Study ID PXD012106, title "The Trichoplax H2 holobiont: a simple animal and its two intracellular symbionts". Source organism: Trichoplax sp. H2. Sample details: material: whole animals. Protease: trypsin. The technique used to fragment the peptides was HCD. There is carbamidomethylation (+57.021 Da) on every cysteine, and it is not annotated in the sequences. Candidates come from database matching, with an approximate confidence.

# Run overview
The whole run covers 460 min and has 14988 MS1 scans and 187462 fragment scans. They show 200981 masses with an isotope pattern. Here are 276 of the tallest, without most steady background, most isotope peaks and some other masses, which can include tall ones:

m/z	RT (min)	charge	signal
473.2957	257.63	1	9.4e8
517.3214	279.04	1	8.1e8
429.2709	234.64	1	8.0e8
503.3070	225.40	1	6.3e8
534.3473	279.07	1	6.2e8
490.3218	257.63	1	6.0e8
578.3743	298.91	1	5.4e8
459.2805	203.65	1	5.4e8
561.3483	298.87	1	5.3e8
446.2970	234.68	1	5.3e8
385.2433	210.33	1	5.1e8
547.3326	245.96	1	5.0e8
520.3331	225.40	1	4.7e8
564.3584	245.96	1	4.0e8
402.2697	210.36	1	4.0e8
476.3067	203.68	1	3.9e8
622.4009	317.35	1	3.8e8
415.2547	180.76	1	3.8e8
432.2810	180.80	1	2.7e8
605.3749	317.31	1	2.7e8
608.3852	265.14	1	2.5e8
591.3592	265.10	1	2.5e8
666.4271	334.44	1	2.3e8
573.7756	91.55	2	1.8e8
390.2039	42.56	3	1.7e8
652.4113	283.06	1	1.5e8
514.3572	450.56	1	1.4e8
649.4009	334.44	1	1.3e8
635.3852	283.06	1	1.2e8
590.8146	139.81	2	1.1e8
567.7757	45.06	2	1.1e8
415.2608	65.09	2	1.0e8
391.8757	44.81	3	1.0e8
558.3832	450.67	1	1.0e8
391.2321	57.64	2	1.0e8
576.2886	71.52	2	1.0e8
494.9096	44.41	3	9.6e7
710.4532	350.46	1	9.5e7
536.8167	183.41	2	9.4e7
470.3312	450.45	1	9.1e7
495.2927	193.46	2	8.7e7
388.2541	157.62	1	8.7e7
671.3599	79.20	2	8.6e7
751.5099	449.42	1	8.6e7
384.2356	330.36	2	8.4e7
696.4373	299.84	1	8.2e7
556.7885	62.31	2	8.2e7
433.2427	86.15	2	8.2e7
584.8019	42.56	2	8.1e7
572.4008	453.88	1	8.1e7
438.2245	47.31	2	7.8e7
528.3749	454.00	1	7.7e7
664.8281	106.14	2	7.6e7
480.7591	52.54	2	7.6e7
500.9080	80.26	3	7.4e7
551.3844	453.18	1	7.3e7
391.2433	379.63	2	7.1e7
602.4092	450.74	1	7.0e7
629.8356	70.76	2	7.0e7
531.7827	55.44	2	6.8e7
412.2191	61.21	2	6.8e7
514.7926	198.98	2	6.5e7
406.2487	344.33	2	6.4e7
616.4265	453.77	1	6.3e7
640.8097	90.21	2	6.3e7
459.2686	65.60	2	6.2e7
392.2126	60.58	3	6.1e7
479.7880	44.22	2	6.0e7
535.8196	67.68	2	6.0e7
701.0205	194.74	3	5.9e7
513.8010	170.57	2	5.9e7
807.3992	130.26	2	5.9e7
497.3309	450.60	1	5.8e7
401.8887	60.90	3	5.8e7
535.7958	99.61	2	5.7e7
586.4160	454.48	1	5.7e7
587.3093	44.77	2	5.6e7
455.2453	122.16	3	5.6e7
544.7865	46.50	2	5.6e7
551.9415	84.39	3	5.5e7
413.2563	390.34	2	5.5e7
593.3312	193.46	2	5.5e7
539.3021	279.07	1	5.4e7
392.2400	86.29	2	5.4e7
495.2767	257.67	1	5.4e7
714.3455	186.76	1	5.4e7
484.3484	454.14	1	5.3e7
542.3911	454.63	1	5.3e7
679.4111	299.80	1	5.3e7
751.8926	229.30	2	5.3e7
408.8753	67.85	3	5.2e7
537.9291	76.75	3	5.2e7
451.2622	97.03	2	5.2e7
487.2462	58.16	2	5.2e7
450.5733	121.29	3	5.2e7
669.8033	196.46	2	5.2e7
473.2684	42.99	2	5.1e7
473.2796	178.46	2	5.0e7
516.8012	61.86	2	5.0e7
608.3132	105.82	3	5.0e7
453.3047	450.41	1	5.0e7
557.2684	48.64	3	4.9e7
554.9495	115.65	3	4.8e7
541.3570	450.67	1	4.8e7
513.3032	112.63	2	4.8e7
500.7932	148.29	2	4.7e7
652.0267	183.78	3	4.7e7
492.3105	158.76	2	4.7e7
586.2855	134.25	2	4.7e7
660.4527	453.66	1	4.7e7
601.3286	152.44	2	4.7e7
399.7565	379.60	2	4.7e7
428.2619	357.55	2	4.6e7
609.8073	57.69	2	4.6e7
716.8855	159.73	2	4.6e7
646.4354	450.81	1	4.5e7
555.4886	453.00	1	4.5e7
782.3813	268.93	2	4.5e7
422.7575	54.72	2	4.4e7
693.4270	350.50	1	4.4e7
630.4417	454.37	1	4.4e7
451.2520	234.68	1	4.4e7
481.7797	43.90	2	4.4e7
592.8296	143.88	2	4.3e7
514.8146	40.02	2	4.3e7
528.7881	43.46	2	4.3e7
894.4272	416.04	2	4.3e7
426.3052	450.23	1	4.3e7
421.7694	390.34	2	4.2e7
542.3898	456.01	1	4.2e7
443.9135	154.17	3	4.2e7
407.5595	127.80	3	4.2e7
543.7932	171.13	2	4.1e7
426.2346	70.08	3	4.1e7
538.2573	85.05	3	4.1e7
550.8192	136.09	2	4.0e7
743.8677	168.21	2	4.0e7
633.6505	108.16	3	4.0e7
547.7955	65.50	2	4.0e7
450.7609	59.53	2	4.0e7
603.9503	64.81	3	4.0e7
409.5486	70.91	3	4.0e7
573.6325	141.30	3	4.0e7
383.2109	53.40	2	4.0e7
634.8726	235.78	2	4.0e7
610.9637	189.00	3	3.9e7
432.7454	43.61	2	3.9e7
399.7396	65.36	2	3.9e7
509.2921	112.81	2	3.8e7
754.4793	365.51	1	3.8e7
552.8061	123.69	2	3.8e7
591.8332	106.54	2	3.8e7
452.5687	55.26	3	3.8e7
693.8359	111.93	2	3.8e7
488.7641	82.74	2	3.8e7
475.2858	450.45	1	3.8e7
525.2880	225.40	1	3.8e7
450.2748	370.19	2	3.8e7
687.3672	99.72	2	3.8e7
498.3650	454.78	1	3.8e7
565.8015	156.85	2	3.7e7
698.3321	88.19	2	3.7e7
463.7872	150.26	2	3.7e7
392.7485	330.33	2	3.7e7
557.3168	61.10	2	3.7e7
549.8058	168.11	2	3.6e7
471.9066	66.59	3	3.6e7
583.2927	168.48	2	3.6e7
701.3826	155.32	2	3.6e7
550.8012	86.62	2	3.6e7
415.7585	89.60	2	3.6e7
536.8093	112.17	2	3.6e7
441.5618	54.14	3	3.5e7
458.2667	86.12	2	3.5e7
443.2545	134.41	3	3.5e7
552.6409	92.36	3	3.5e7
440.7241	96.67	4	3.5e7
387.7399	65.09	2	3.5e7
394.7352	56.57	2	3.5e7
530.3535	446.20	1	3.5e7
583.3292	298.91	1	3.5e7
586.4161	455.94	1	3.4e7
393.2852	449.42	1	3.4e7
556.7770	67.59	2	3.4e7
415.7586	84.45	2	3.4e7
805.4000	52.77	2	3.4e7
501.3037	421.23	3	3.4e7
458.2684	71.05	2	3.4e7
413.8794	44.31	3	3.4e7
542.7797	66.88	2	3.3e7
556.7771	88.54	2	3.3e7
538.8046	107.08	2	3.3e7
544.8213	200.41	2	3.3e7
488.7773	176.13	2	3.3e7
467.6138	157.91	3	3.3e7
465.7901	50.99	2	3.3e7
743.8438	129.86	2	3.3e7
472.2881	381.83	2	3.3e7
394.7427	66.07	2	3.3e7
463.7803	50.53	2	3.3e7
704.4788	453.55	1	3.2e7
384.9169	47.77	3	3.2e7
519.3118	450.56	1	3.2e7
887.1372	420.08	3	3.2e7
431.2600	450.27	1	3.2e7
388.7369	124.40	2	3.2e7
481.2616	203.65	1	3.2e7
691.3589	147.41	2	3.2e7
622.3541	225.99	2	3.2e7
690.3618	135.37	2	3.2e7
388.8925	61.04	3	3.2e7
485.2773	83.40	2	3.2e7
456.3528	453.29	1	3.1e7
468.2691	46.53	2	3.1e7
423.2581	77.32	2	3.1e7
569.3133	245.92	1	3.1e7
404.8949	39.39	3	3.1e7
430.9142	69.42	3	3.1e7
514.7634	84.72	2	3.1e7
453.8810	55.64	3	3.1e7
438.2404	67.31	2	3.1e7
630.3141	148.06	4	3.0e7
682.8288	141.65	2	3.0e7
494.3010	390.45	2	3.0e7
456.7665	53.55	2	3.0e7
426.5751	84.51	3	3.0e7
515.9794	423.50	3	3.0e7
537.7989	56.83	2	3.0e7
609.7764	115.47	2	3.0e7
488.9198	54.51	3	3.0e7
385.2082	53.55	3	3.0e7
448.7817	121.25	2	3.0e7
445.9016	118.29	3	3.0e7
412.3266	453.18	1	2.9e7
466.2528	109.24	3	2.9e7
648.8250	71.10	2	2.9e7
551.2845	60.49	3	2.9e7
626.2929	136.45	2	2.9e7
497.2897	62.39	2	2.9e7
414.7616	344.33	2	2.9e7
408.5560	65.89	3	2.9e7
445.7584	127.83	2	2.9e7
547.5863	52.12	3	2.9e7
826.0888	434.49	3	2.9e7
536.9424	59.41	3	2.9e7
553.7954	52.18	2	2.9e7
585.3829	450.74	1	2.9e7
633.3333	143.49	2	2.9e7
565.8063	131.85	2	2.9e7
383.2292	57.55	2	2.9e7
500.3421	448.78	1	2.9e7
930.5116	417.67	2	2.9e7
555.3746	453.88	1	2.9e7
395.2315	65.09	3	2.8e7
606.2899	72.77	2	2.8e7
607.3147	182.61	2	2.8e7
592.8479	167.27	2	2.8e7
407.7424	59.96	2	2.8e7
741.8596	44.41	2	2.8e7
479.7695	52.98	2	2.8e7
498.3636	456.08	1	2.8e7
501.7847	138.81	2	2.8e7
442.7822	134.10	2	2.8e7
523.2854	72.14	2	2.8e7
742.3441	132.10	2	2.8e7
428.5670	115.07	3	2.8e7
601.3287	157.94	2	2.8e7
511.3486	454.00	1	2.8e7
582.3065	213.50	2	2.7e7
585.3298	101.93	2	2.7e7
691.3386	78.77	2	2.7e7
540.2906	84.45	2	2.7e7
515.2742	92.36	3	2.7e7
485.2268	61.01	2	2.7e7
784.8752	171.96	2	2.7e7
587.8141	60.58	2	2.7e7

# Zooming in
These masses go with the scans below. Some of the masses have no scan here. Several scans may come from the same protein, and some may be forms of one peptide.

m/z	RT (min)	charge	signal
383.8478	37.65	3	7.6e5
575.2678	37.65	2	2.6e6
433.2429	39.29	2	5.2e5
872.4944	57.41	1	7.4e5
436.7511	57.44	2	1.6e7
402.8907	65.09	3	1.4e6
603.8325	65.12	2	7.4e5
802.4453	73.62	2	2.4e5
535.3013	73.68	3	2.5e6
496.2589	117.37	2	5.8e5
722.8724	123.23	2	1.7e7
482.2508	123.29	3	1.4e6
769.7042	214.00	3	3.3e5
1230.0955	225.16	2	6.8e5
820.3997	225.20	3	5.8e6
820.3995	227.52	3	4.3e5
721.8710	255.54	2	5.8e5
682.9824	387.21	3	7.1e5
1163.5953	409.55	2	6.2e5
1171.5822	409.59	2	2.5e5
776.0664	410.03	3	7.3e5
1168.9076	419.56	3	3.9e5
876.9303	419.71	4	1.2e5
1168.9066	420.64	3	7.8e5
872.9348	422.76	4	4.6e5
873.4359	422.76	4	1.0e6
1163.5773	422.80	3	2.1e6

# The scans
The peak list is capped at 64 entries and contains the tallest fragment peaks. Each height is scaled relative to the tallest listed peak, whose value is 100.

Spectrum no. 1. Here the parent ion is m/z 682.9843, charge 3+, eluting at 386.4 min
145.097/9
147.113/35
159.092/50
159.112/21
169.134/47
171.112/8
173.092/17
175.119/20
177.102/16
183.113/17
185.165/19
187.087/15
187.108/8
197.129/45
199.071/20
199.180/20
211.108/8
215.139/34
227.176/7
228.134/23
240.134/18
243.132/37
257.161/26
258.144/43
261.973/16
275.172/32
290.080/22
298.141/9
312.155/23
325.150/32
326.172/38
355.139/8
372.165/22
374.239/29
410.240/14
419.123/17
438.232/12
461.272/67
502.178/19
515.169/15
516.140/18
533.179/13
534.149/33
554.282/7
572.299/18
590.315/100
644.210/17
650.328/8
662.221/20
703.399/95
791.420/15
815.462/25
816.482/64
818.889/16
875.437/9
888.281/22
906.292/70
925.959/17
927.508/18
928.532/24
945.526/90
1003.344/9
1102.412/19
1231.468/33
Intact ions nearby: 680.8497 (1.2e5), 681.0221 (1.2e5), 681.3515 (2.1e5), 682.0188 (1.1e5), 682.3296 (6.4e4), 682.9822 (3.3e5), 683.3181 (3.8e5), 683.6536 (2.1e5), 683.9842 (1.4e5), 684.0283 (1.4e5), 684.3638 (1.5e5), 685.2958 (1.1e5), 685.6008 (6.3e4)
Matched peaks: y1 = 147.113, imm(W) = 159.092, int. SV-CO = 159.112, int. PV-CO = 169.134, int. SV = 187.108, int. PV = 197.129, int. IL-CO = 199.180, int. EI-CO = 215.139, int. IL = 227.176, int. VQ = 228.134, int. EI = 243.132, y2-H2O = 257.161, y2-NH3 = 258.144, y2 = 275.172, int. CE = 290.080, int. DPV = 312.155, int. PVE = 326.172, b3-H2O = 355.139, y3 = 374.239, int. CEE = 419.123, y4 = 461.272, b4-H2O = 515.169, b4 = 533.179, int. CEED = 534.149, y5-H2O = 572.299, y5 = 590.315, b5-H2O = 644.210, b5 = 662.221, y6 = 703.399, y7 = 816.482, b7-H2O = 888.281, b7 = 906.292, y8-H2O = 927.508, y8 = 945.526, b8 = 1003.344, b9 = 1102.412, b10 = 1231.468
Candidate sequences:
1) EGWCEEDPVEILESVQK (99%)
Source protein: Probable glycerol kinase (TRIADDRAFT_20207, B3RIG4, Trichoplax adhaerens)

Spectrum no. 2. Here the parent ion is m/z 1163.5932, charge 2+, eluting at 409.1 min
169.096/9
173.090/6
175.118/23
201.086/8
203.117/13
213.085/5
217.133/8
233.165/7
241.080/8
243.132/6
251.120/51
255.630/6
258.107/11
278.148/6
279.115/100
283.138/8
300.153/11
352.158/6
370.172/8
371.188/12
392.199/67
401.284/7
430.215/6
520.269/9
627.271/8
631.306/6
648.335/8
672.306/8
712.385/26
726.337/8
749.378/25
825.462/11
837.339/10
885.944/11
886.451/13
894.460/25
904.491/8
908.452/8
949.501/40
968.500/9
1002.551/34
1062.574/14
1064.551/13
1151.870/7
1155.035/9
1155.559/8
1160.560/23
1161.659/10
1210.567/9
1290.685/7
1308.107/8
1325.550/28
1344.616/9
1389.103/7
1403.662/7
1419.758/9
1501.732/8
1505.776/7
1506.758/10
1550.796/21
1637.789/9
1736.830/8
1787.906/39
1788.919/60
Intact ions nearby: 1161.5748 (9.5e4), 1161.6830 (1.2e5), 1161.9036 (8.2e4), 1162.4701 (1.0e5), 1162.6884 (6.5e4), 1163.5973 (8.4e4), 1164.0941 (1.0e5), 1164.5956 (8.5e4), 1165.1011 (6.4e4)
Matched peaks: int. PA = 169.096, int. EI = 243.132, a2 = 251.120, int. QE = 258.107, b2 = 279.115, int. PAN = 283.138, int. PANS = 370.172, b3 = 392.199, y4 = 520.269, int. PANSQE = 627.271, y5-NH3 = 631.306, y5 = 648.335, y6 = 749.378, y16-NH3^2+ = 885.944, y16-NH3^2+ isotope = 886.451, y16^2+ = 894.460, y8 = 949.501, y9 = 1062.574, y10 = 1161.659, y11 = 1290.685, y13 = 1505.776, y16 = 1787.906, b16-H2O = 1788.919
Candidate sequences:
1) FMIFPANSQEVISITQMEIK (99%)
Source protein: Probable glycerol kinase (TRIADDRAFT_20207, B3RIG4, Trichoplax adhaerens)

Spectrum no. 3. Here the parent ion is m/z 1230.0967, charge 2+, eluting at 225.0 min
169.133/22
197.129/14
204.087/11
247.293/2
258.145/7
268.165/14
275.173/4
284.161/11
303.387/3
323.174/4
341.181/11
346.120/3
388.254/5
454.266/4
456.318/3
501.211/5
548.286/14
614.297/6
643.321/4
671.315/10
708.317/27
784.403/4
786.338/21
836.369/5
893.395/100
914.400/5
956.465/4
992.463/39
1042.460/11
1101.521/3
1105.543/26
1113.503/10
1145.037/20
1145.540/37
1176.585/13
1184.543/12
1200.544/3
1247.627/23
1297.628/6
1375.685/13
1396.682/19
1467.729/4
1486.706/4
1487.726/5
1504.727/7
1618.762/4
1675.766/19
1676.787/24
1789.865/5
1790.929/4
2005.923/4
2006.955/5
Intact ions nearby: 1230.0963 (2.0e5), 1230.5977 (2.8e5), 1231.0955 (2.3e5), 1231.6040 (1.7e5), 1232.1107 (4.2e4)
Matched peaks: int. PV-CO = 169.133, int. PV = 197.129, y2-NH3 = 258.145, b3 = 268.165, y2 = 275.173, int. PVS = 284.161, int. PVSG = 341.181, int. GQC = 346.120, y3 = 388.254, b5 = 454.266, int. PVSGC = 501.211, y4 = 548.286, int. PVSGCL = 614.297, a7 = 643.321, b7 = 671.315, y5 = 708.317, b8 = 784.403, y6 = 836.369, y7 = 893.395, y8 = 992.463, y9 = 1105.543, y21^2+ = 1145.037, y21^2+ isotope = 1145.540, y10 = 1176.585, y11 = 1247.627, y12 = 1375.685, b15 = 1467.729, y13-NH3 = 1486.706, y14 = 1618.762, y15 = 1675.766, y18 = 2005.923
Candidate sequences:
1) GIPVSGCLGDQQAALVGQCCLQK (99%)
Source protein: Probable glycerol kinase (TRIADDRAFT_20207, B3RIG4, Trichoplax adhaerens)

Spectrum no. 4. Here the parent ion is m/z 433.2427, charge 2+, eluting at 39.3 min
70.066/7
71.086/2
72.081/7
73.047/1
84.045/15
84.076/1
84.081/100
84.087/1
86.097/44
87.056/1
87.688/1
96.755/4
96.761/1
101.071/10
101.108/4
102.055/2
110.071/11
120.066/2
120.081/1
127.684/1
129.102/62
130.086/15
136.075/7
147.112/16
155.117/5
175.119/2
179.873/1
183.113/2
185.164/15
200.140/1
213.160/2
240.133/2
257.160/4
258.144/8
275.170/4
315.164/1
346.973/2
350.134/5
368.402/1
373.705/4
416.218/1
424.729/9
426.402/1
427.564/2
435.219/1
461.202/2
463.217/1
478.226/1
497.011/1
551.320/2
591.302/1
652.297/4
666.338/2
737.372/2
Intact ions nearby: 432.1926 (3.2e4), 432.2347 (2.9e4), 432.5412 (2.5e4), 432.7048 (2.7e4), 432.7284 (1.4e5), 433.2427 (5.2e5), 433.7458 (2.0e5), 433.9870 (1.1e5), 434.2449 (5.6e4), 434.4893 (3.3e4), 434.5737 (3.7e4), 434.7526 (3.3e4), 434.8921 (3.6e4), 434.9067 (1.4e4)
Matched peaks: imm(Q-NH3) = 84.045, imm(K-NH3) = 84.081, imm(L/I) = 86.097, imm(Q) = 101.071, a1 = 101.108, y1-H2O = 129.102, y1-NH3 = 130.086, imm(Y) = 136.075, y1 = 147.112, b2-NH3 = 183.113, b2 = 200.140, y2-H2O = 257.160, y2-NH3 = 258.144, y2 = 275.170, b3 = 315.164, int. ADY = 350.134, prec-NH3^2+ = 424.729, b4-NH3 = 461.202, int. ADYL = 463.217, b4 = 478.226, y4 = 551.320, b5 = 591.302, y5 = 666.338, y6 = 737.372
Candidate sequences:
1) KADYLQK (99%)
Source protein: Probable glycerol kinase (TRIADDRAFT_20207, B3RIG4, Trichoplax adhaerens)

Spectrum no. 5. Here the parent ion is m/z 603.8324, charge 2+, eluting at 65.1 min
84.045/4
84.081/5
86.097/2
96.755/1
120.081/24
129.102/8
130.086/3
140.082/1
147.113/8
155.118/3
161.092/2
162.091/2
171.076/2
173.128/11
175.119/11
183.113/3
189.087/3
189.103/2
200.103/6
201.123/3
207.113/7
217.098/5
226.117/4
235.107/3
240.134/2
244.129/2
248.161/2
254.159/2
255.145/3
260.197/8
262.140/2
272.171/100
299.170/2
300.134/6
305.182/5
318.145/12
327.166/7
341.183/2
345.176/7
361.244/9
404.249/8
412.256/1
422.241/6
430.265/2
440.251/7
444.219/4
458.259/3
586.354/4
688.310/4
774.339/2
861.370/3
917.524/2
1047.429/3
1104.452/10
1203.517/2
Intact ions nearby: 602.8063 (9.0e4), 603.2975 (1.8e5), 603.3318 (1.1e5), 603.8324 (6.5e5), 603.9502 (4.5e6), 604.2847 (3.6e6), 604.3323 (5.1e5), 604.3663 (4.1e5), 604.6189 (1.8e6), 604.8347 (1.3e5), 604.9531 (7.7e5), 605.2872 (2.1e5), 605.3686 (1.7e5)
Matched peaks: imm(K-NH3) = 84.081, imm(L/I) = 86.097, y1-H2O = 129.102, y1-NH3 = 130.086, y1 = 147.113, a2 = 161.092, b2-H2O = 171.076, b2 = 189.087, y2-H2O = 244.129, y2 = 262.140, y8 = 917.524
Candidate sequences:
1) TSTTVDKLVDK (90%)
Source protein: Probable glycerol kinase (TRIADDRAFT_20207, B3RIG4, Trichoplax adhaerens)

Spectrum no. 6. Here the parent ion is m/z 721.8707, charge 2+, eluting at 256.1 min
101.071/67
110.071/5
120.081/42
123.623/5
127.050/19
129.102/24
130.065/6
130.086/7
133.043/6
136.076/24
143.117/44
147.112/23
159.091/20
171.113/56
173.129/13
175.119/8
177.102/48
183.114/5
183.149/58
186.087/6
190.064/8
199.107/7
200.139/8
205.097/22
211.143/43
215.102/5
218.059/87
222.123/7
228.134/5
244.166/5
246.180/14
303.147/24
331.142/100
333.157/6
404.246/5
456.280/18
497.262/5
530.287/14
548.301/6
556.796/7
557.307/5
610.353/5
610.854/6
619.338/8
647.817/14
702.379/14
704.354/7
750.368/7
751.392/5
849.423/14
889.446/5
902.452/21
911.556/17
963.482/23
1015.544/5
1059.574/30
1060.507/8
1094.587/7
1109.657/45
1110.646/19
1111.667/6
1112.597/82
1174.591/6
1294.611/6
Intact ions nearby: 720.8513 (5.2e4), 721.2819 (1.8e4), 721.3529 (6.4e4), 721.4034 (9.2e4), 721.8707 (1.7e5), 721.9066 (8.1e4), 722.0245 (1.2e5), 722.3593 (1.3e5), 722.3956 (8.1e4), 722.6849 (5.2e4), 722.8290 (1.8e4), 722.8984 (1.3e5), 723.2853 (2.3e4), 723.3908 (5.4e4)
Matched peaks: imm(F) = 120.081, y1-H2O = 129.102, y1-NH3 = 130.086, a1 = 133.043, imm(Y) = 136.076, y1 = 147.112, a2 = 190.064, b2 = 218.059, y2 = 246.180, a3 = 303.147, b3 = 331.142, y4 = 404.246, y10^2+ = 556.796, y8 = 902.452, y9 = 1015.544, y10-H2O = 1094.587, y10 = 1112.597
Candidate sequences:
1) CGLPISTYFSAVK (99%)
Source protein: Probable glycerol kinase (TRIADDRAFT_20207, B3RIG4, Trichoplax adhaerens)

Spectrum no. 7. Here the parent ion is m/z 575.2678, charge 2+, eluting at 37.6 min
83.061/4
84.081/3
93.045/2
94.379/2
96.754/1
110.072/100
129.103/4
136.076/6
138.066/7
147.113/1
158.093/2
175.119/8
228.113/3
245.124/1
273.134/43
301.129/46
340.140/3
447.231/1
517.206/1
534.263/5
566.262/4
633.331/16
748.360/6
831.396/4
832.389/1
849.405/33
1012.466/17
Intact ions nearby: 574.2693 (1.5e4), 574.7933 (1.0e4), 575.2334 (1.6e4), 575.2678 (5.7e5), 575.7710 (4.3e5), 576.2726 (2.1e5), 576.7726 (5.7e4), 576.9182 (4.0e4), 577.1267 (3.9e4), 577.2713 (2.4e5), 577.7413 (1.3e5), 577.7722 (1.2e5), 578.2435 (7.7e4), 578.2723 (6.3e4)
Matched peaks: imm(H) = 110.072, imm(Y) = 136.076, y1-NH3 = 158.093, y1 = 175.119, y2-NH3 = 245.124, a2 = 273.134, b2 = 301.129, y4 = 447.231, b4 = 517.206, y5 = 534.263, prec-H2O^2+ = 566.262, y6 = 633.331, y7 = 748.360, y8-H2O = 831.396, y8 = 849.405, y9 = 1012.466
Candidate sequences:
1) HYTDVSNASR (99%)
Source protein: Probable glycerol kinase (TRIADDRAFT_20207, B3RIG4, Trichoplax adhaerens)

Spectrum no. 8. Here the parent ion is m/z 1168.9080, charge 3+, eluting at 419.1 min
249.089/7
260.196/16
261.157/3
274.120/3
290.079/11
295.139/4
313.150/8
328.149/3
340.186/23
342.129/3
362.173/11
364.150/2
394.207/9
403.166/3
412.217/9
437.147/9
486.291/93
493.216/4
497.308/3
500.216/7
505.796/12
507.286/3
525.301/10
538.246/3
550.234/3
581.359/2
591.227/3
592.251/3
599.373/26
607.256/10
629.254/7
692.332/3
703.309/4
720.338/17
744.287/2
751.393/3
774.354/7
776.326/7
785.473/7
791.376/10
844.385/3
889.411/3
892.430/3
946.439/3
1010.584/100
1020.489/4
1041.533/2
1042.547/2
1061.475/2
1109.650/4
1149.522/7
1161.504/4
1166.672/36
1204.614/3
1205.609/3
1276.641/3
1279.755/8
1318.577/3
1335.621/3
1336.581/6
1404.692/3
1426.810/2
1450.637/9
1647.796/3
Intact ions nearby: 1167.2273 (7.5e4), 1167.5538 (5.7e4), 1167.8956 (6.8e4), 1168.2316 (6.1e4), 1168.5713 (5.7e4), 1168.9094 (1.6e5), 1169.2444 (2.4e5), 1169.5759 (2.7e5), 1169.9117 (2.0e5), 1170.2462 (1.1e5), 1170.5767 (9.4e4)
Matched peaks: b2 = 249.089, y2 = 260.196, int. FL = 261.157, int. LC = 274.120, int. CE = 290.079, int. PQS-H2O = 295.139, int. PQS = 313.150, int. PEL = 340.186, int. DPE = 342.129, b3 = 362.173, int. VPQS = 412.217, int. CEF = 437.147, y4 = 486.291, b4 = 493.216, int. PELC = 500.216, y9^2+ = 505.796, int. PQSVL = 525.301, int. LCEF = 550.234, y5-H2O = 581.359, y5 = 599.373, b5 = 607.256, int. PELCE = 629.254, b6-NH3 = 703.309, b6 = 720.338, b7-NH3 = 774.354, int. PELCEF = 776.326, y7 = 785.473, b7 = 791.376, b8 = 892.430, y9 = 1010.584, b9 = 1020.489, y10 = 1109.650, b10 = 1149.522, y11 = 1166.672, y12 = 1279.755, b11-NH3 = 1318.577, b12 = 1450.637
Candidate sequences:
1) TM(+15.99)LMNIATQEWDPELCEFLGVPQSVLPEIK (99%)
Source protein: Probable glycerol kinase (TRIADDRAFT_20207, B3RIG4, Trichoplax adhaerens)

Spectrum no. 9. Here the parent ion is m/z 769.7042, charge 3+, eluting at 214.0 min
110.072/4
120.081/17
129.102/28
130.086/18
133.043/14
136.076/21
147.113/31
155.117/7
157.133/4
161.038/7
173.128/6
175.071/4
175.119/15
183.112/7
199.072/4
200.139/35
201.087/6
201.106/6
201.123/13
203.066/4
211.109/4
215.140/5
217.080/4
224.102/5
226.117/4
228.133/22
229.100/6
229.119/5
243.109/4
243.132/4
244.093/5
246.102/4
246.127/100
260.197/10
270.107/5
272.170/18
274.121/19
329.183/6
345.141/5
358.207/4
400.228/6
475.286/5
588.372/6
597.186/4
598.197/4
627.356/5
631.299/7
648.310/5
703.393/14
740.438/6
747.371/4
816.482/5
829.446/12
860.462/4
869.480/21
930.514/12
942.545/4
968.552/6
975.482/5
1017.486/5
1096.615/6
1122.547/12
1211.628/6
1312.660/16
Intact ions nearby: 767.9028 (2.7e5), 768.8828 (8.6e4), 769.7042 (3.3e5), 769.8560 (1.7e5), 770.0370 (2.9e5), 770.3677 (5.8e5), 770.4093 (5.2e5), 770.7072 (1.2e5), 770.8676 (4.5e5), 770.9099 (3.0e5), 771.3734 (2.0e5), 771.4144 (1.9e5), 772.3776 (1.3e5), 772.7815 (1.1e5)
Matched peaks: y1-H2O = 129.102, y1-NH3 = 130.086, a1 = 133.043, y1 = 147.113, a2 = 246.127, y2 = 260.197, b2 = 274.121, int. LSQ = 329.183, int. SDAA = 345.141, y7-NH3^2+ = 400.228, y4 = 475.286, y5 = 588.372, y6 = 703.393, y7 = 816.482, y8 = 930.514, y18^2+ = 1017.486
Candidate sequences:
1) CISDAADKCNELNIDLSQIK (90%)
Source protein: Probable glycerol kinase (TRIADDRAFT_20207, B3RIG4, Trichoplax adhaerens)

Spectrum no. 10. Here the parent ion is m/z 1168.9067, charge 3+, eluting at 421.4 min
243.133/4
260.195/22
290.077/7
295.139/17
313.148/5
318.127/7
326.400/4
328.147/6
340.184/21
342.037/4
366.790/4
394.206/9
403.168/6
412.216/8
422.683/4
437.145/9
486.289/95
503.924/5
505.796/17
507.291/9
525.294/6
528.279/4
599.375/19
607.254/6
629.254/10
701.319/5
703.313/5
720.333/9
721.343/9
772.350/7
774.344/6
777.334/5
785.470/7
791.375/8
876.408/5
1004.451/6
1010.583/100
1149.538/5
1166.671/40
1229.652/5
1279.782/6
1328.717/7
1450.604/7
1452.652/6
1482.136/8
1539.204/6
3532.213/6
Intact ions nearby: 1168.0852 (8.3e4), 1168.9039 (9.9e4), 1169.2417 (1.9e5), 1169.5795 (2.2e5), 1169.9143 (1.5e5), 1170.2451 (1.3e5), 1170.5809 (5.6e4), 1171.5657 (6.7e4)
Matched peaks: int. EL = 243.133, y2 = 260.195, int. CE = 290.077, int. PQS-H2O = 295.139, int. PQS = 313.148, int. PEL = 340.184, int. VPQS = 412.216, int. CEF = 437.145, y4 = 486.289, y9^2+ = 505.796, y5 = 599.375, b5 = 607.254, int. PELCE = 629.254, b6-NH3 = 703.313, b6 = 720.333, b7-NH3 = 774.344, y7 = 785.470, b7 = 791.375, y9 = 1010.583, y11 = 1166.671
Candidate sequences:
1) TMLM(+15.99)NIATQEWDPELCEFLGVPQSVLPEIK (50%)
2) TM(+15.99)LMNIATQEWDPELCEFLGVPQSVLPEIK (40%)
Too few site-determining ions to place the modification firmly.
Source protein: Probable glycerol kinase (TRIADDRAFT_20207, B3RIG4, Trichoplax adhaerens)

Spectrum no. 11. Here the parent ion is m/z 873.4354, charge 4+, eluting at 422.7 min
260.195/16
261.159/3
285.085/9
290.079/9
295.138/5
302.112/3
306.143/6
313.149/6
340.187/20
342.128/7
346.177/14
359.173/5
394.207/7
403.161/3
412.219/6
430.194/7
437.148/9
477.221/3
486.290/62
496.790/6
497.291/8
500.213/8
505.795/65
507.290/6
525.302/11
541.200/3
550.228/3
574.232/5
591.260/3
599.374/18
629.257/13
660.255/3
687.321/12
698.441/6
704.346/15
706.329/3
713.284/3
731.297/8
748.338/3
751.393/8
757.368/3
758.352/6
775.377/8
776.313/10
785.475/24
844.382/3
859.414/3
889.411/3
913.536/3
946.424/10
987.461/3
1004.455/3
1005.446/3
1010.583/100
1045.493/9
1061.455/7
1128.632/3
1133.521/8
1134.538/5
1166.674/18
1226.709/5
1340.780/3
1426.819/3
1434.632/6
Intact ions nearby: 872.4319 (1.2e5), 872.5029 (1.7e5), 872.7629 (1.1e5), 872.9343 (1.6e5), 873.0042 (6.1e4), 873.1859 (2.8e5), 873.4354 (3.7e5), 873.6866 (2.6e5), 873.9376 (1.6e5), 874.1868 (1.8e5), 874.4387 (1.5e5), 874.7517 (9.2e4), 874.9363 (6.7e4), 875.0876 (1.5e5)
Matched peaks: y2 = 260.195, int. FL = 261.159, int. CE = 290.079, int. PQS-H2O = 295.138, int. WD = 302.112, int. PQS = 313.149, int. PEL = 340.187, int. DPE = 342.128, b3 = 346.177, int. LMN = 359.173, int. ELC = 403.161, int. VPQS = 412.219, int. ATQE = 430.194, int. CEF = 437.148, b4 = 477.221, y4 = 486.290, y9-H2O^2+ = 496.790, y9-H2O^2+ isotope = 497.291, int. PELC = 500.213, y9^2+ = 505.795, int. PQSVL = 525.302, int. LCEF = 550.228, b5-NH3 = 574.232, b5 = 591.260, y5 = 599.374, int. PELCE = 629.257, b6-NH3 = 687.321, y6 = 698.441, b6 = 704.346, b7-H2O = 757.368, b7-NH3 = 758.352, b7 = 775.377, y7 = 785.475, y8 = 913.536, b9-NH3 = 987.461, y9 = 1010.583, b10 = 1133.521, y11 = 1166.674, y13 = 1426.819, b12 = 1434.632
Candidate sequences:
1) TMLMNIATQEWDPELCEFLGVPQSVLPEIK picked at isotope +2 (99%)
Source protein: Probable glycerol kinase (TRIADDRAFT_20207, B3RIG4, Trichoplax adhaerens)

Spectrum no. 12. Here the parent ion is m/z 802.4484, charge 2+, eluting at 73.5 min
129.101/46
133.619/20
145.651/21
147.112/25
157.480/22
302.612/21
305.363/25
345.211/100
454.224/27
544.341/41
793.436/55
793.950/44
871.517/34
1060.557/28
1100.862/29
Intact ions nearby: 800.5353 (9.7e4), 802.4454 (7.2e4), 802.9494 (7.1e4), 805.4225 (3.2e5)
Matched peaks: y1-H2O = 129.101, y1 = 147.112, y3 = 345.211, y5 = 544.341, prec-H2O^2+ = 793.436, y8 = 871.517, b10 = 1060.557
Candidate sequences:
1) TSTTVDKLVDKAPTK (90%)
Source protein: Probable glycerol kinase (TRIADDRAFT_20207, B3RIG4, Trichoplax adhaerens)

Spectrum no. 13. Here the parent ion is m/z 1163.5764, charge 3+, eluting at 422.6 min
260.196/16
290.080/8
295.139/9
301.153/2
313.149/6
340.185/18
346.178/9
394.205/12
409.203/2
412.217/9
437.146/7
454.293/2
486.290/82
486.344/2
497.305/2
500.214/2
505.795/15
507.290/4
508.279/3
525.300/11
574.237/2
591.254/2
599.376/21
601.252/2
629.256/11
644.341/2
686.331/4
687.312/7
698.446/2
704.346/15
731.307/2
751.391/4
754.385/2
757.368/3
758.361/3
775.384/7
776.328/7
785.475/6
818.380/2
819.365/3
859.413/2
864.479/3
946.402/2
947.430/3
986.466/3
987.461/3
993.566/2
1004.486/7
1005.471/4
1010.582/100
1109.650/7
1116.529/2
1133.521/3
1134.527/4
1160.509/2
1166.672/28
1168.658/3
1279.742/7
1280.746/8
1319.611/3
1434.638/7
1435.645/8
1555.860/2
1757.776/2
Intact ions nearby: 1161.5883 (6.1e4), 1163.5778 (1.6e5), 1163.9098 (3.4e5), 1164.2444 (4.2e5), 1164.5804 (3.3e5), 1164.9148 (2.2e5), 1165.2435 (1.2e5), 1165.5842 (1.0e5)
Compared with scan 8, the neutral mass is about 15.99 Da lighter. The peaks in common include scan 8's y4, y5, y7, y9, y9^2+, y10, y11 and y12. Shifted by that mass: that scan's b3 to 346.178, b5 to 591.254, b6 to 704.346, b7 to 775.384, b9 to 1004.486.
Matched peaks: y2 = 260.196, int. CE = 290.080, int. PQS-H2O = 295.139, int. PQS = 313.149, int. PEL = 340.185, b3 = 346.178, int. VPQS = 412.217, int. CEF = 437.146, y4 = 486.290, int. PELC = 500.214, y9^2+ = 505.795, int. PQSVL = 525.300, b5-NH3 = 574.237, b5 = 591.254, y5 = 599.376, int. PELCE = 629.256, b6-H2O = 686.331, b6-NH3 = 687.312, y6 = 698.446, b6 = 704.346, b7-H2O = 757.368, b7-NH3 = 758.361, b7 = 775.384, int. PELCEF = 776.328, y7 = 785.475, b8-NH3 = 859.413, b9-H2O = 986.466, b9-NH3 = 987.461, y9-NH3 = 993.566, b9 = 1004.486, y9 = 1010.582, y10 = 1109.650, b10 = 1133.521, b10 isotope = 1134.527, y11 = 1166.672, y12 = 1279.742, y12 isotope = 1280.746, b11 = 1319.611, b12 = 1434.638, b12 isotope = 1435.645, y14 = 1555.860
Candidate sequences:
1) TMLMNIATQEWDPELCEFLGVPQSVLPEIK (99%)
Source protein: Probable glycerol kinase (TRIADDRAFT_20207, B3RIG4, Trichoplax adhaerens)

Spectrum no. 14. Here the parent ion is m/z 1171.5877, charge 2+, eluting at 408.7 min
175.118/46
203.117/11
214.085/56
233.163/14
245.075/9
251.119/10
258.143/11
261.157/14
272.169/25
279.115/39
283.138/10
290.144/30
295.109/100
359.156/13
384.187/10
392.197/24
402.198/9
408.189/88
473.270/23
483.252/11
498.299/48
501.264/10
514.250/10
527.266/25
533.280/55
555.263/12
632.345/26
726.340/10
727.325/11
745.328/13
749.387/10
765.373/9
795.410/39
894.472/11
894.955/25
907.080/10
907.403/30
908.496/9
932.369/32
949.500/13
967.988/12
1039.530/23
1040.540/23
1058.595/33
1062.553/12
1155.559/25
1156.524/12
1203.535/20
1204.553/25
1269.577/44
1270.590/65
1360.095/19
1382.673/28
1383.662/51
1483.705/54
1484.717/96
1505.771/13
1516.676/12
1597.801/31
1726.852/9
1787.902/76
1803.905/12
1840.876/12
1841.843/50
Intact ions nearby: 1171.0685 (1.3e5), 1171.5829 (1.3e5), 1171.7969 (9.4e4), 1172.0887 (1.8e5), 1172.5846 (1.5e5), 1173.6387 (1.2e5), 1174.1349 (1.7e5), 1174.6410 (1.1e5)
Compared with scan 2, the neutral mass is about 15.99 Da heavier. Recurring here: that scan's y6, y8, y13, y16 and y16^2+. Shifted by that mass: scan 2's b2 to 295.109, b3 to 408.189.
Matched peaks: int. PAN = 283.138, b2 = 295.109, b3 = 408.189, a4 = 527.266, b4 = 555.263, y6 = 749.387, y16^2+ = 894.472, b8-NH3 = 907.403, y8 = 949.500, y17^2+ = 967.988, y13 = 1505.771, y16 = 1787.902
Candidate sequences:
1) FM(+15.99)IFPANSQEVISITQMEIK (90%)
Source protein: Probable glycerol kinase (TRIADDRAFT_20207, B3RIG4, Trichoplax adhaerens)

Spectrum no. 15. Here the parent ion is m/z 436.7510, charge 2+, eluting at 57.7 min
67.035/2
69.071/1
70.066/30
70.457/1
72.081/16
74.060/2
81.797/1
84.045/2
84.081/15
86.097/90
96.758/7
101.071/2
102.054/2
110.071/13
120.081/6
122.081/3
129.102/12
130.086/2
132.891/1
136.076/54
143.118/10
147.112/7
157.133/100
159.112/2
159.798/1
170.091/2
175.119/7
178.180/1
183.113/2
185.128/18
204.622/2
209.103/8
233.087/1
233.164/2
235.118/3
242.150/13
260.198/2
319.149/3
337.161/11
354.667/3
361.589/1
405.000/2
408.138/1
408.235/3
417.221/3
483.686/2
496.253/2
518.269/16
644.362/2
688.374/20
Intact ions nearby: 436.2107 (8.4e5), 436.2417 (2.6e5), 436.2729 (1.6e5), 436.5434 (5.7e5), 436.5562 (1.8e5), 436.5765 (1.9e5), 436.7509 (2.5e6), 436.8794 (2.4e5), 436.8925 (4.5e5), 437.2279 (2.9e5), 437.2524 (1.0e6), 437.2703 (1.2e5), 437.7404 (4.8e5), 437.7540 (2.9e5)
Matched peaks: imm(T) = 74.060, imm(Q-NH3) = 84.045, imm(L/I) = 86.097, imm(Q) = 101.071, a2 = 157.133, y1 = 175.119, b2 = 185.128, b3 = 242.150, y3 = 417.221, y4 = 518.269, y6 = 688.374
Candidate sequences:
1) AIGITNQR (95%)
Source protein: Probable glycerol kinase (TRIADDRAFT_20207, B3RIG4, Trichoplax adhaerens)

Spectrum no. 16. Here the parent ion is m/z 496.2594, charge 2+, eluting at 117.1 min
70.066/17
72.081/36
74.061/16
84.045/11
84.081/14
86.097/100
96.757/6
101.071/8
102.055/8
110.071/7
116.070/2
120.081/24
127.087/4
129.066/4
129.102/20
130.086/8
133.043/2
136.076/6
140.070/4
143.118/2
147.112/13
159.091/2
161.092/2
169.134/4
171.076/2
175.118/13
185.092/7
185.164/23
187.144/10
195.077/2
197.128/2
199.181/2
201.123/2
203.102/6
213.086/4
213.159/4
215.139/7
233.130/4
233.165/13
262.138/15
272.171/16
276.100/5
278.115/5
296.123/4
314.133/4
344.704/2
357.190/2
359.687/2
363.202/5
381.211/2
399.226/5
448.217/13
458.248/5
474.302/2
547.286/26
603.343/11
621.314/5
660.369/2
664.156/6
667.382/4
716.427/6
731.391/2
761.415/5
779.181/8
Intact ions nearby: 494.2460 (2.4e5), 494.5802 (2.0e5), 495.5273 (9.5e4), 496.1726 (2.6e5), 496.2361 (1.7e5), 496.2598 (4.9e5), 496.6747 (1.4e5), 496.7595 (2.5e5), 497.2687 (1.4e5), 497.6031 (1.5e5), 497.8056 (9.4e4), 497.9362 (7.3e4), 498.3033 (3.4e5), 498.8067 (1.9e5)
Matched peaks: imm(V) = 72.081, imm(T) = 74.061, imm(E-H2O) = 84.045, imm(K-NH3) = 84.081, imm(L/I) = 86.097, a1 = 102.055, y1-H2O = 129.102, y1-NH3 = 130.086, y1 = 147.112, imm(W) = 159.091, int. IV-CO = 185.164, int. TI-CO = 187.144, int. TI-H2O = 197.128, a2 = 203.102, b2-H2O = 213.086, int. IV = 213.159, int. TI = 215.139, y2 = 262.138, b3-H2O = 314.133, y6^2+ = 381.211, y3 = 448.217, y4 = 547.286, y5 = 660.369, y6 = 761.415
Candidate sequences:
1) ETTIVWDK (99%)
Source protein: Probable glycerol kinase (TRIADDRAFT_20207, B3RIG4, Trichoplax adhaerens)

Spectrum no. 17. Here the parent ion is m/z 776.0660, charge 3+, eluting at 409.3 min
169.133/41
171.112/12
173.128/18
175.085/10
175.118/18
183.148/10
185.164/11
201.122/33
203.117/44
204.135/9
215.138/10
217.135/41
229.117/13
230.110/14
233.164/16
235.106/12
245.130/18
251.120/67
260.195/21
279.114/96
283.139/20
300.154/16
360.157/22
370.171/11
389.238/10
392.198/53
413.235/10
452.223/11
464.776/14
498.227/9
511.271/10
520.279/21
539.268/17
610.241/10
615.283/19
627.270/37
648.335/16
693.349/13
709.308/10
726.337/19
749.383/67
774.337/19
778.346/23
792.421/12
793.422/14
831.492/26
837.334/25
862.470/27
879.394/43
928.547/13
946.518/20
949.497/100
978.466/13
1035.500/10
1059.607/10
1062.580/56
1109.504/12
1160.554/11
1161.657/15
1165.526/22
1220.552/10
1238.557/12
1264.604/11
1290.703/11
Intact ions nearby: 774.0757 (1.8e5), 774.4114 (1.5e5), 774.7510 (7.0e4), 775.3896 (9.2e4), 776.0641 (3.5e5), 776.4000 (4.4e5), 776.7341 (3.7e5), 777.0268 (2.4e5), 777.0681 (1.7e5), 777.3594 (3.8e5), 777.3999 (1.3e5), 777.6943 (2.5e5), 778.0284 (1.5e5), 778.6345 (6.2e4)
The same neutral mass as scan 2, in a different charge state and at about the same time. Recurring here: scan 2's b3, y4, y5, y6, y8, y9, y10 and y11.
Matched peaks: int. IS-CO = 173.128, int. IS = 201.122, int. IT = 215.138, int. MI-CO = 217.135, int. EV = 229.117, int. TQ = 230.110, int. MI = 245.130, a2 = 251.120, y2 = 260.195, b2 = 279.114, int. PAN = 283.139, int. PANS = 370.171, y3 = 389.238, b3 = 392.198, int. PANSQ = 498.227, a4 = 511.271, y4 = 520.279, b4 = 539.268, int. PANSQE = 627.270, y5 = 648.335, y6 = 749.383, y7 = 862.470, y8 = 949.497, y9 = 1062.580, y10 = 1161.657, b10 = 1165.526, b11 = 1264.604, y11 = 1290.703
Candidate sequences:
1) FMIFPANSQEVISITQMEIK (99%)
Source protein: Probable glycerol kinase (TRIADDRAFT_20207, B3RIG4, Trichoplax adhaerens)

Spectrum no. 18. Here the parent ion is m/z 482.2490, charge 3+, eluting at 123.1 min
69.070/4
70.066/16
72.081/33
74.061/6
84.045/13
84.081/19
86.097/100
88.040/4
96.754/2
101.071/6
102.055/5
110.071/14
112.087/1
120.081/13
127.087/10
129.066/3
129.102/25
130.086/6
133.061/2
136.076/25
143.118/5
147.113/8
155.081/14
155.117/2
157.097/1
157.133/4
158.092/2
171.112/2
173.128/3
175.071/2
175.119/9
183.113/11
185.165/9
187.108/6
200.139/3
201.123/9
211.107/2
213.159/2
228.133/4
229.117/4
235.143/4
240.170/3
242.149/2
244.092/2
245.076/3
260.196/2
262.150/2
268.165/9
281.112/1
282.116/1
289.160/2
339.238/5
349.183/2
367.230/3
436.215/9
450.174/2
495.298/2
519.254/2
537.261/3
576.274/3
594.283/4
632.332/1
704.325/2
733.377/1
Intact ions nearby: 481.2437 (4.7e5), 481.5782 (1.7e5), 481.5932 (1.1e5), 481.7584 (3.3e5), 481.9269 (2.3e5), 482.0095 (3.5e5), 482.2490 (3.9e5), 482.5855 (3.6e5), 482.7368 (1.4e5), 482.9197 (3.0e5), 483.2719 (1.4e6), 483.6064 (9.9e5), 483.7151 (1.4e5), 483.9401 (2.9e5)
Matched peaks: imm(P) = 70.066, imm(V) = 72.081, imm(T) = 74.061, imm(Q-NH3) = 84.045, imm(L/I) = 86.097, imm(D) = 88.040, imm(Q) = 101.071, imm(R-NH3) = 112.087, a2 = 127.087, int. GA = 129.066, int. VG-CO = 129.102, b2 = 155.081, int. VG = 157.097, y1-NH3 = 158.092, int. SS = 175.071, y1 = 175.119, int. LV-CO = 185.165, int. ID-CO = 201.123, int. LV = 213.159, int. VGA = 228.133, int. ID = 229.117, a3 = 240.170, int. GAI = 242.149, int. DQ = 244.092, y2 = 262.150, b3 = 268.165, a4 = 339.238, y3 = 349.183, b4 = 367.230, y4 = 436.215, y5-H2O = 519.254, y5 = 537.261, y6-H2O = 576.274, y6 = 594.283, y7-H2O = 704.325
Candidate sequences:
1) GPLVGAIDQGTSSSR (99%)
Source protein: Probable glycerol kinase (TRIADDRAFT_20207, B3RIG4, Trichoplax adhaerens)

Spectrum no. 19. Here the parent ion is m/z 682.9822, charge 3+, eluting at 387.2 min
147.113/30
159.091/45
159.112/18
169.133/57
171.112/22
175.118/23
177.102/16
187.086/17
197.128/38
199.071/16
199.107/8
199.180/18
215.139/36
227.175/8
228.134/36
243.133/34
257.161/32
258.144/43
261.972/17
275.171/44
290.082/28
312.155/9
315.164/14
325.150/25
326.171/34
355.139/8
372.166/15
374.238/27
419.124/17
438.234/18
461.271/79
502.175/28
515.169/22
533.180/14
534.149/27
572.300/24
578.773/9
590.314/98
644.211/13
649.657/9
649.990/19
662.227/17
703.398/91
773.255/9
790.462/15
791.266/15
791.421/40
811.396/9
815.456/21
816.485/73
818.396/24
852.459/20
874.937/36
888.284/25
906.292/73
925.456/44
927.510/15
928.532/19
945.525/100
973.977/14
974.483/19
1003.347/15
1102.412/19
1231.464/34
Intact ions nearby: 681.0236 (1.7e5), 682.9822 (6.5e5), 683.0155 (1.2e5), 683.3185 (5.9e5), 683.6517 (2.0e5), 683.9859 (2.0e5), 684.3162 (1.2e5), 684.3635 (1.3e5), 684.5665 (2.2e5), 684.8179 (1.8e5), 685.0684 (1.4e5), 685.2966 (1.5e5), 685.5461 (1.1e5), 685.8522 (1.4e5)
The same precursor as scan 1. Recurring here: scan 1's y1, y2, y3, y4, y5, y6, y7 and y8.
Matched peaks: y1 = 147.113, imm(W) = 159.091, int. PV-CO = 169.133, int. PV = 197.128, int. IL-CO = 199.180, int. EI-CO = 215.139, int. IL = 227.175, int. VQ = 228.134, int. EI = 243.133, y2-H2O = 257.161, y2-NH3 = 258.144, y2 = 275.171, int. CE = 290.082, int. DPV = 312.155, int. SVQ = 315.164, int. PVE = 326.171, b3-H2O = 355.139, y3 = 374.238, int. CEE = 419.124, y4 = 461.271, b4-H2O = 515.169, b4 = 533.180, int. CEED = 534.149, y5-H2O = 572.300, y5 = 590.314, b5-H2O = 644.211, b5 = 662.227, y6 = 703.398, b6-H2O = 773.255, b6 = 791.266, y7 = 816.485, b7-H2O = 888.284, b7 = 906.292, y8-H2O = 927.510, y8 = 945.525, b8 = 1003.347, b9 = 1102.412, b10 = 1231.464
Candidate sequences:
1) EGWCEEDPVEILESVQK (99%)
Source protein: Probable glycerol kinase (TRIADDRAFT_20207, B3RIG4, Trichoplax adhaerens)

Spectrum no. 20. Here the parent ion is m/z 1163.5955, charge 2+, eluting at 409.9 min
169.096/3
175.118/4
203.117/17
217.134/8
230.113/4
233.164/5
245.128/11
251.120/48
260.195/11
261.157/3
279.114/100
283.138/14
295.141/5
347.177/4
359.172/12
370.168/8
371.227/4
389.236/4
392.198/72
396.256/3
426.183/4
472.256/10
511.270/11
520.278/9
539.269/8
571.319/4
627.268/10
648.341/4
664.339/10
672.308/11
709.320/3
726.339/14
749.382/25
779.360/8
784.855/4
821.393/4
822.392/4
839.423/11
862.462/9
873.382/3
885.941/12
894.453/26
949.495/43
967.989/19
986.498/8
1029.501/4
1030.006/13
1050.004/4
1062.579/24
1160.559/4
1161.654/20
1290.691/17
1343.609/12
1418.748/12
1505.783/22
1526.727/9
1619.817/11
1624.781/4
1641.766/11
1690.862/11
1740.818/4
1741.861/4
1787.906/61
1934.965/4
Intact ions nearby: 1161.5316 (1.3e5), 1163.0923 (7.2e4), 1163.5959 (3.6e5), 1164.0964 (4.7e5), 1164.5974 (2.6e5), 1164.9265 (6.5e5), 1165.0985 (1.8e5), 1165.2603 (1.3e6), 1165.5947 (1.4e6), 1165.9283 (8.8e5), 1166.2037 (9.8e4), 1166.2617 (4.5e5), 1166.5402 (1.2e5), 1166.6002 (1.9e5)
The same neutral mass as scan 17, in a different charge state. Recurring here: that scan's y4, y5, y6, y7, y8, y9, y10 and y11.
Matched peaks: int. PA = 169.096, int. MI-CO = 217.134, int. TQ = 230.113, int. IF-CO = 233.164, int. MI = 245.128, a2 = 251.120, y2 = 260.195, int. IF = 261.157, b2 = 279.114, int. PAN = 283.138, int. PANS = 370.168, y3-H2O = 371.227, y3 = 389.236, b3 = 392.198, a4 = 511.270, y4 = 520.278, b4 = 539.269, int. PANSQE = 627.268, y5 = 648.341, y6 = 749.382, b7 = 821.393, y7 = 862.462, y16-NH3^2+ = 885.941, y16^2+ = 894.453, y8 = 949.495, y17^2+ = 967.989, y9 = 1062.579, y10 = 1161.654, y11 = 1290.691, y12 = 1418.748, y13 = 1505.783, y14 = 1619.817, y15 = 1690.862, y16 = 1787.906, y17 = 1934.965
Candidate sequences:
1) FMIFPANSQEVISITQMEIK (99%)
Source protein: Probable glycerol kinase (TRIADDRAFT_20207, B3RIG4, Trichoplax adhaerens)

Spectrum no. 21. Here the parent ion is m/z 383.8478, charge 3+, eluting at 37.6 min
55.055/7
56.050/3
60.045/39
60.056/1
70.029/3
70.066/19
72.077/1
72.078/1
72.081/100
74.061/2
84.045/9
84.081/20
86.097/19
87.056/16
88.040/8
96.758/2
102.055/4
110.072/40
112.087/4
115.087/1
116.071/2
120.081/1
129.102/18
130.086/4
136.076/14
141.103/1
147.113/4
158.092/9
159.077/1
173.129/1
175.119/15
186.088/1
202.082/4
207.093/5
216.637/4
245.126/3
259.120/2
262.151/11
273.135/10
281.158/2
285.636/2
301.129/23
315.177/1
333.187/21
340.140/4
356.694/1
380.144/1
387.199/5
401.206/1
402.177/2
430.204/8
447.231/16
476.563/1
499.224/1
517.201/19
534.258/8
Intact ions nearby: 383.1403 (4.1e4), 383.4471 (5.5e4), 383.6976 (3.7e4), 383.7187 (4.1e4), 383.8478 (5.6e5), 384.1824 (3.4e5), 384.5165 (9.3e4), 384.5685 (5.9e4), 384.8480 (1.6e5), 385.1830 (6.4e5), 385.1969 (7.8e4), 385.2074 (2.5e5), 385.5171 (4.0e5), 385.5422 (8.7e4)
Same neutral mass as scan 7, at another charge and at about the same time. Recurring here: that scan's b2, b4, y1, y4 and y5.
Matched peaks: imm(S) = 60.045, imm(V) = 72.081, imm(T) = 74.061, imm(N) = 87.056, imm(D) = 88.040, imm(H) = 110.072, imm(R-NH3) = 112.087, imm(Y) = 136.076, y1-NH3 = 158.092, int. AS = 159.077, y1 = 175.119, int. NA = 186.088, int. SN = 202.082, y2-NH3 = 245.126, y5-NH3^2+ = 259.120, y2 = 262.151, a2 = 273.135, b2 = 301.129, y3-H2O = 315.177, y3 = 333.187, int. YTD = 380.144, b3 = 402.177, y4-NH3 = 430.204, y4 = 447.231, b4 = 517.201, y5 = 534.258
Candidate sequences:
1) HYTDVSNASR (99%)
Source protein: Probable glycerol kinase (TRIADDRAFT_20207, B3RIG4, Trichoplax adhaerens)

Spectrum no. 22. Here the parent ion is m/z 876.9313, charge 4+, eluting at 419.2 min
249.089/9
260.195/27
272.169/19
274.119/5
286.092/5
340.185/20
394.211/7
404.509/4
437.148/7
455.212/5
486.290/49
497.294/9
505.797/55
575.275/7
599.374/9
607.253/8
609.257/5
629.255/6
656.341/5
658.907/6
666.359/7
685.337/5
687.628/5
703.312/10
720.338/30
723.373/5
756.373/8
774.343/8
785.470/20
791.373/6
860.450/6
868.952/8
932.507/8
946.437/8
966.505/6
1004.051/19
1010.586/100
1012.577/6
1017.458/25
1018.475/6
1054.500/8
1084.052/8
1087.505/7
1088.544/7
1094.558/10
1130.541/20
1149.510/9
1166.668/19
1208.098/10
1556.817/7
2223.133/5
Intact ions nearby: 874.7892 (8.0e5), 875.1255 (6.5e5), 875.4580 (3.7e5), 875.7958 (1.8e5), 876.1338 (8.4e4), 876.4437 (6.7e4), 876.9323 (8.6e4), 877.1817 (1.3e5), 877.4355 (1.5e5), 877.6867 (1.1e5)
Same neutral mass as scan 8, in a different charge state and at about the same time. The peaks in common include that scan's b10, y2, y4, y5, y7, y9, y9^2+ and y11.
Matched peaks: b2 = 249.089, y2 = 260.195, int. LC = 274.119, int. PEL = 340.185, int. CEF = 437.148, int. DPEL = 455.212, y4 = 486.290, y9^2+ = 505.797, y5 = 599.374, b5 = 607.253, int. PELCE = 629.255, b6-CH4SO = 656.341, b6-NH3 = 703.312, b6 = 720.338, b7-NH3 = 774.343, y7 = 785.470, b7 = 791.373, y9 = 1010.586, b10 = 1149.510, y11 = 1166.668
Candidate sequences:
1) TM(+15.99)LMNIATQEWDPELCEFLGVPQSVLPEIK (75%)
2) TMLM(+15.99)NIATQEWDPELCEFLGVPQSVLPEIK (10%)
Too few site-determining ions to place the modification firmly.
Source protein: Probable glycerol kinase (TRIADDRAFT_20207, B3RIG4, Trichoplax adhaerens)

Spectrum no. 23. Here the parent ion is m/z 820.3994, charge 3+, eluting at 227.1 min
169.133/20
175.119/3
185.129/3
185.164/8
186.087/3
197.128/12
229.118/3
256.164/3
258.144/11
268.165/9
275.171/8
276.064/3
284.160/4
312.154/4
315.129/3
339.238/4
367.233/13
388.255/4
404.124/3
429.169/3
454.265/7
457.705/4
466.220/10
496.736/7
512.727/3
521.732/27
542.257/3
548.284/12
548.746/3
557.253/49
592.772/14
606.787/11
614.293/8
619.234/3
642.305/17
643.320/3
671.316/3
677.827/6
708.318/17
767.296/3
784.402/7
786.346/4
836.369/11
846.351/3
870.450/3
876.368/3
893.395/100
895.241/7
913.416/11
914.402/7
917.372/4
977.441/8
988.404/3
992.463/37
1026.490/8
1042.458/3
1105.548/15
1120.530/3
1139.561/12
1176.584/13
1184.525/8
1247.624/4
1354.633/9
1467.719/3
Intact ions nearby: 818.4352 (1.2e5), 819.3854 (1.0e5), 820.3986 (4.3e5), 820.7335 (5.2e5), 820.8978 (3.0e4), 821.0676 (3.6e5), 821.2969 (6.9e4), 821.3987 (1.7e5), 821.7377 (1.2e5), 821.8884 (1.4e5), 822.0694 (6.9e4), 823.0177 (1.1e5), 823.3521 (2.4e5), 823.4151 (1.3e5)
The same neutral mass as scan 3, in a different charge state, but 2 min later. Shared peaks include that scan's y4, y5, y6, y7, y8, y9, y10 and y11.
Matched peaks: int. PV-CO = 169.133, int. AL = 185.129, int. GQ = 186.087, int. PV = 197.128, int. AAL = 256.164, y2-NH3 = 258.144, b3 = 268.165, y2 = 275.171, int. PVS = 284.160, a4 = 339.238, b4 = 367.233, y3 = 388.255, int. GDQQ = 429.169, b5 = 454.265, y8^2+ = 496.736, y4 = 548.284, int. PVSGCL = 614.293, a7 = 643.320, b7 = 671.316, y5 = 708.318, b8 = 784.402, y6 = 836.369, y7-NH3 = 876.368, y7 = 893.395, y8 = 992.463, y9 = 1105.548, y10 = 1176.584, y11 = 1247.624, b14 = 1354.633, b15 = 1467.719
Candidate sequences:
1) GIPVSGCLGDQQAALVGQCCLQK (99%)
Source protein: Probable glycerol kinase (TRIADDRAFT_20207, B3RIG4, Trichoplax adhaerens)

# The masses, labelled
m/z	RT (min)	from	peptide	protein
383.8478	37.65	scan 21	HYTDVSNASR	Probable glycerol kinase (B3RIG4)
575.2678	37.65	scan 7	HYTDVSNASR	Probable glycerol kinase (B3RIG4)
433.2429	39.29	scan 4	KADYLQK	Probable glycerol kinase (B3RIG4)
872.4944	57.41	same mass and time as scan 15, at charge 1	AIGITNQR	Probable glycerol kinase (B3RIG4)
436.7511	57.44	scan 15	AIGITNQR	Probable glycerol kinase (B3RIG4)
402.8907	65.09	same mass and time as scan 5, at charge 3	TSTTVDKLVDK	Probable glycerol kinase (B3RIG4)
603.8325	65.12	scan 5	TSTTVDKLVDK	Probable glycerol kinase (B3RIG4)
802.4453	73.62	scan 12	TSTTVDKLVDKAPTK	Probable glycerol kinase (B3RIG4)
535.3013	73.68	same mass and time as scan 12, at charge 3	TSTTVDKLVDKAPTK	Probable glycerol kinase (B3RIG4)
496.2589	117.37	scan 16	ETTIVWDK	Probable glycerol kinase (B3RIG4)
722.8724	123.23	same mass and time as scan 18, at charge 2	GPLVGAIDQGTSSSR	Probable glycerol kinase (B3RIG4)
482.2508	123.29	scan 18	GPLVGAIDQGTSSSR	Probable glycerol kinase (B3RIG4)
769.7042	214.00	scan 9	CISDAADKCNELNIDLSQIK	Probable glycerol kinase (B3RIG4)
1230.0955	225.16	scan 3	GIPVSGCLGDQQAALVGQCCLQK	Probable glycerol kinase (B3RIG4)
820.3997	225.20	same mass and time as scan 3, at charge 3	GIPVSGCLGDQQAALVGQCCLQK	Probable glycerol kinase (B3RIG4)
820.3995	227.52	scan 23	GIPVSGCLGDQQAALVGQCCLQK	Probable glycerol kinase (B3RIG4)
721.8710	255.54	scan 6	CGLPISTYFSAVK	Probable glycerol kinase (B3RIG4)
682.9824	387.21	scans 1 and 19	EGWCEEDPVEILESVQK	Probable glycerol kinase (B3RIG4)
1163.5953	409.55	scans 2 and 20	FMIFPANSQEVISITQMEIK	Probable glycerol kinase (B3RIG4)
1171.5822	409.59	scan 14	FM(+15.99)IFPANSQEVISITQMEIK	Probable glycerol kinase (B3RIG4)
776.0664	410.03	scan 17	FMIFPANSQEVISITQMEIK	Probable glycerol kinase (B3RIG4)
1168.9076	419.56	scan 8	TM(+15.99)LMNIATQEWDPELCEFLGVPQSVLPEIK	Probable glycerol kinase (B3RIG4)
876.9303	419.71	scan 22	TM(+15.99)LMNIATQEWDPELCEFLGVPQSVLPEIK (site uncertain)	Probable glycerol kinase (B3RIG4)
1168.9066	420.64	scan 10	TMLM(+15.99)NIATQEWDPELCEFLGVPQSVLPEIK (site uncertain)	Probable glycerol kinase (B3RIG4)
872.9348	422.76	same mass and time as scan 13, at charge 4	TMLMNIATQEWDPELCEFLGVPQSVLPEIK	Probable glycerol kinase (B3RIG4)
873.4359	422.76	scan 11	TMLMNIATQEWDPELCEFLGVPQSVLPEIK picked at isotope +2	Probable glycerol kinase (B3RIG4)
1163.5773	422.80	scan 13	TMLMNIATQEWDPELCEFLGVPQSVLPEIK	Probable glycerol kinase (B3RIG4)

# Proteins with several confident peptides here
- Scans 1, 2, 3, 4, 5, 6, 7, 8, 9, 10, 11, 12, 13, 14, 15, 16, 17, 18, 19, 20, 21, 22 and 23: 13 peptides of Probable glycerol kinase (TRIADDRAFT_20207, B3RIG4, Trichoplax adhaerens). These scans cover residues 6-40, 46-98, 115-136, 138-150, 192-231 and 247-269 of its 515 residues.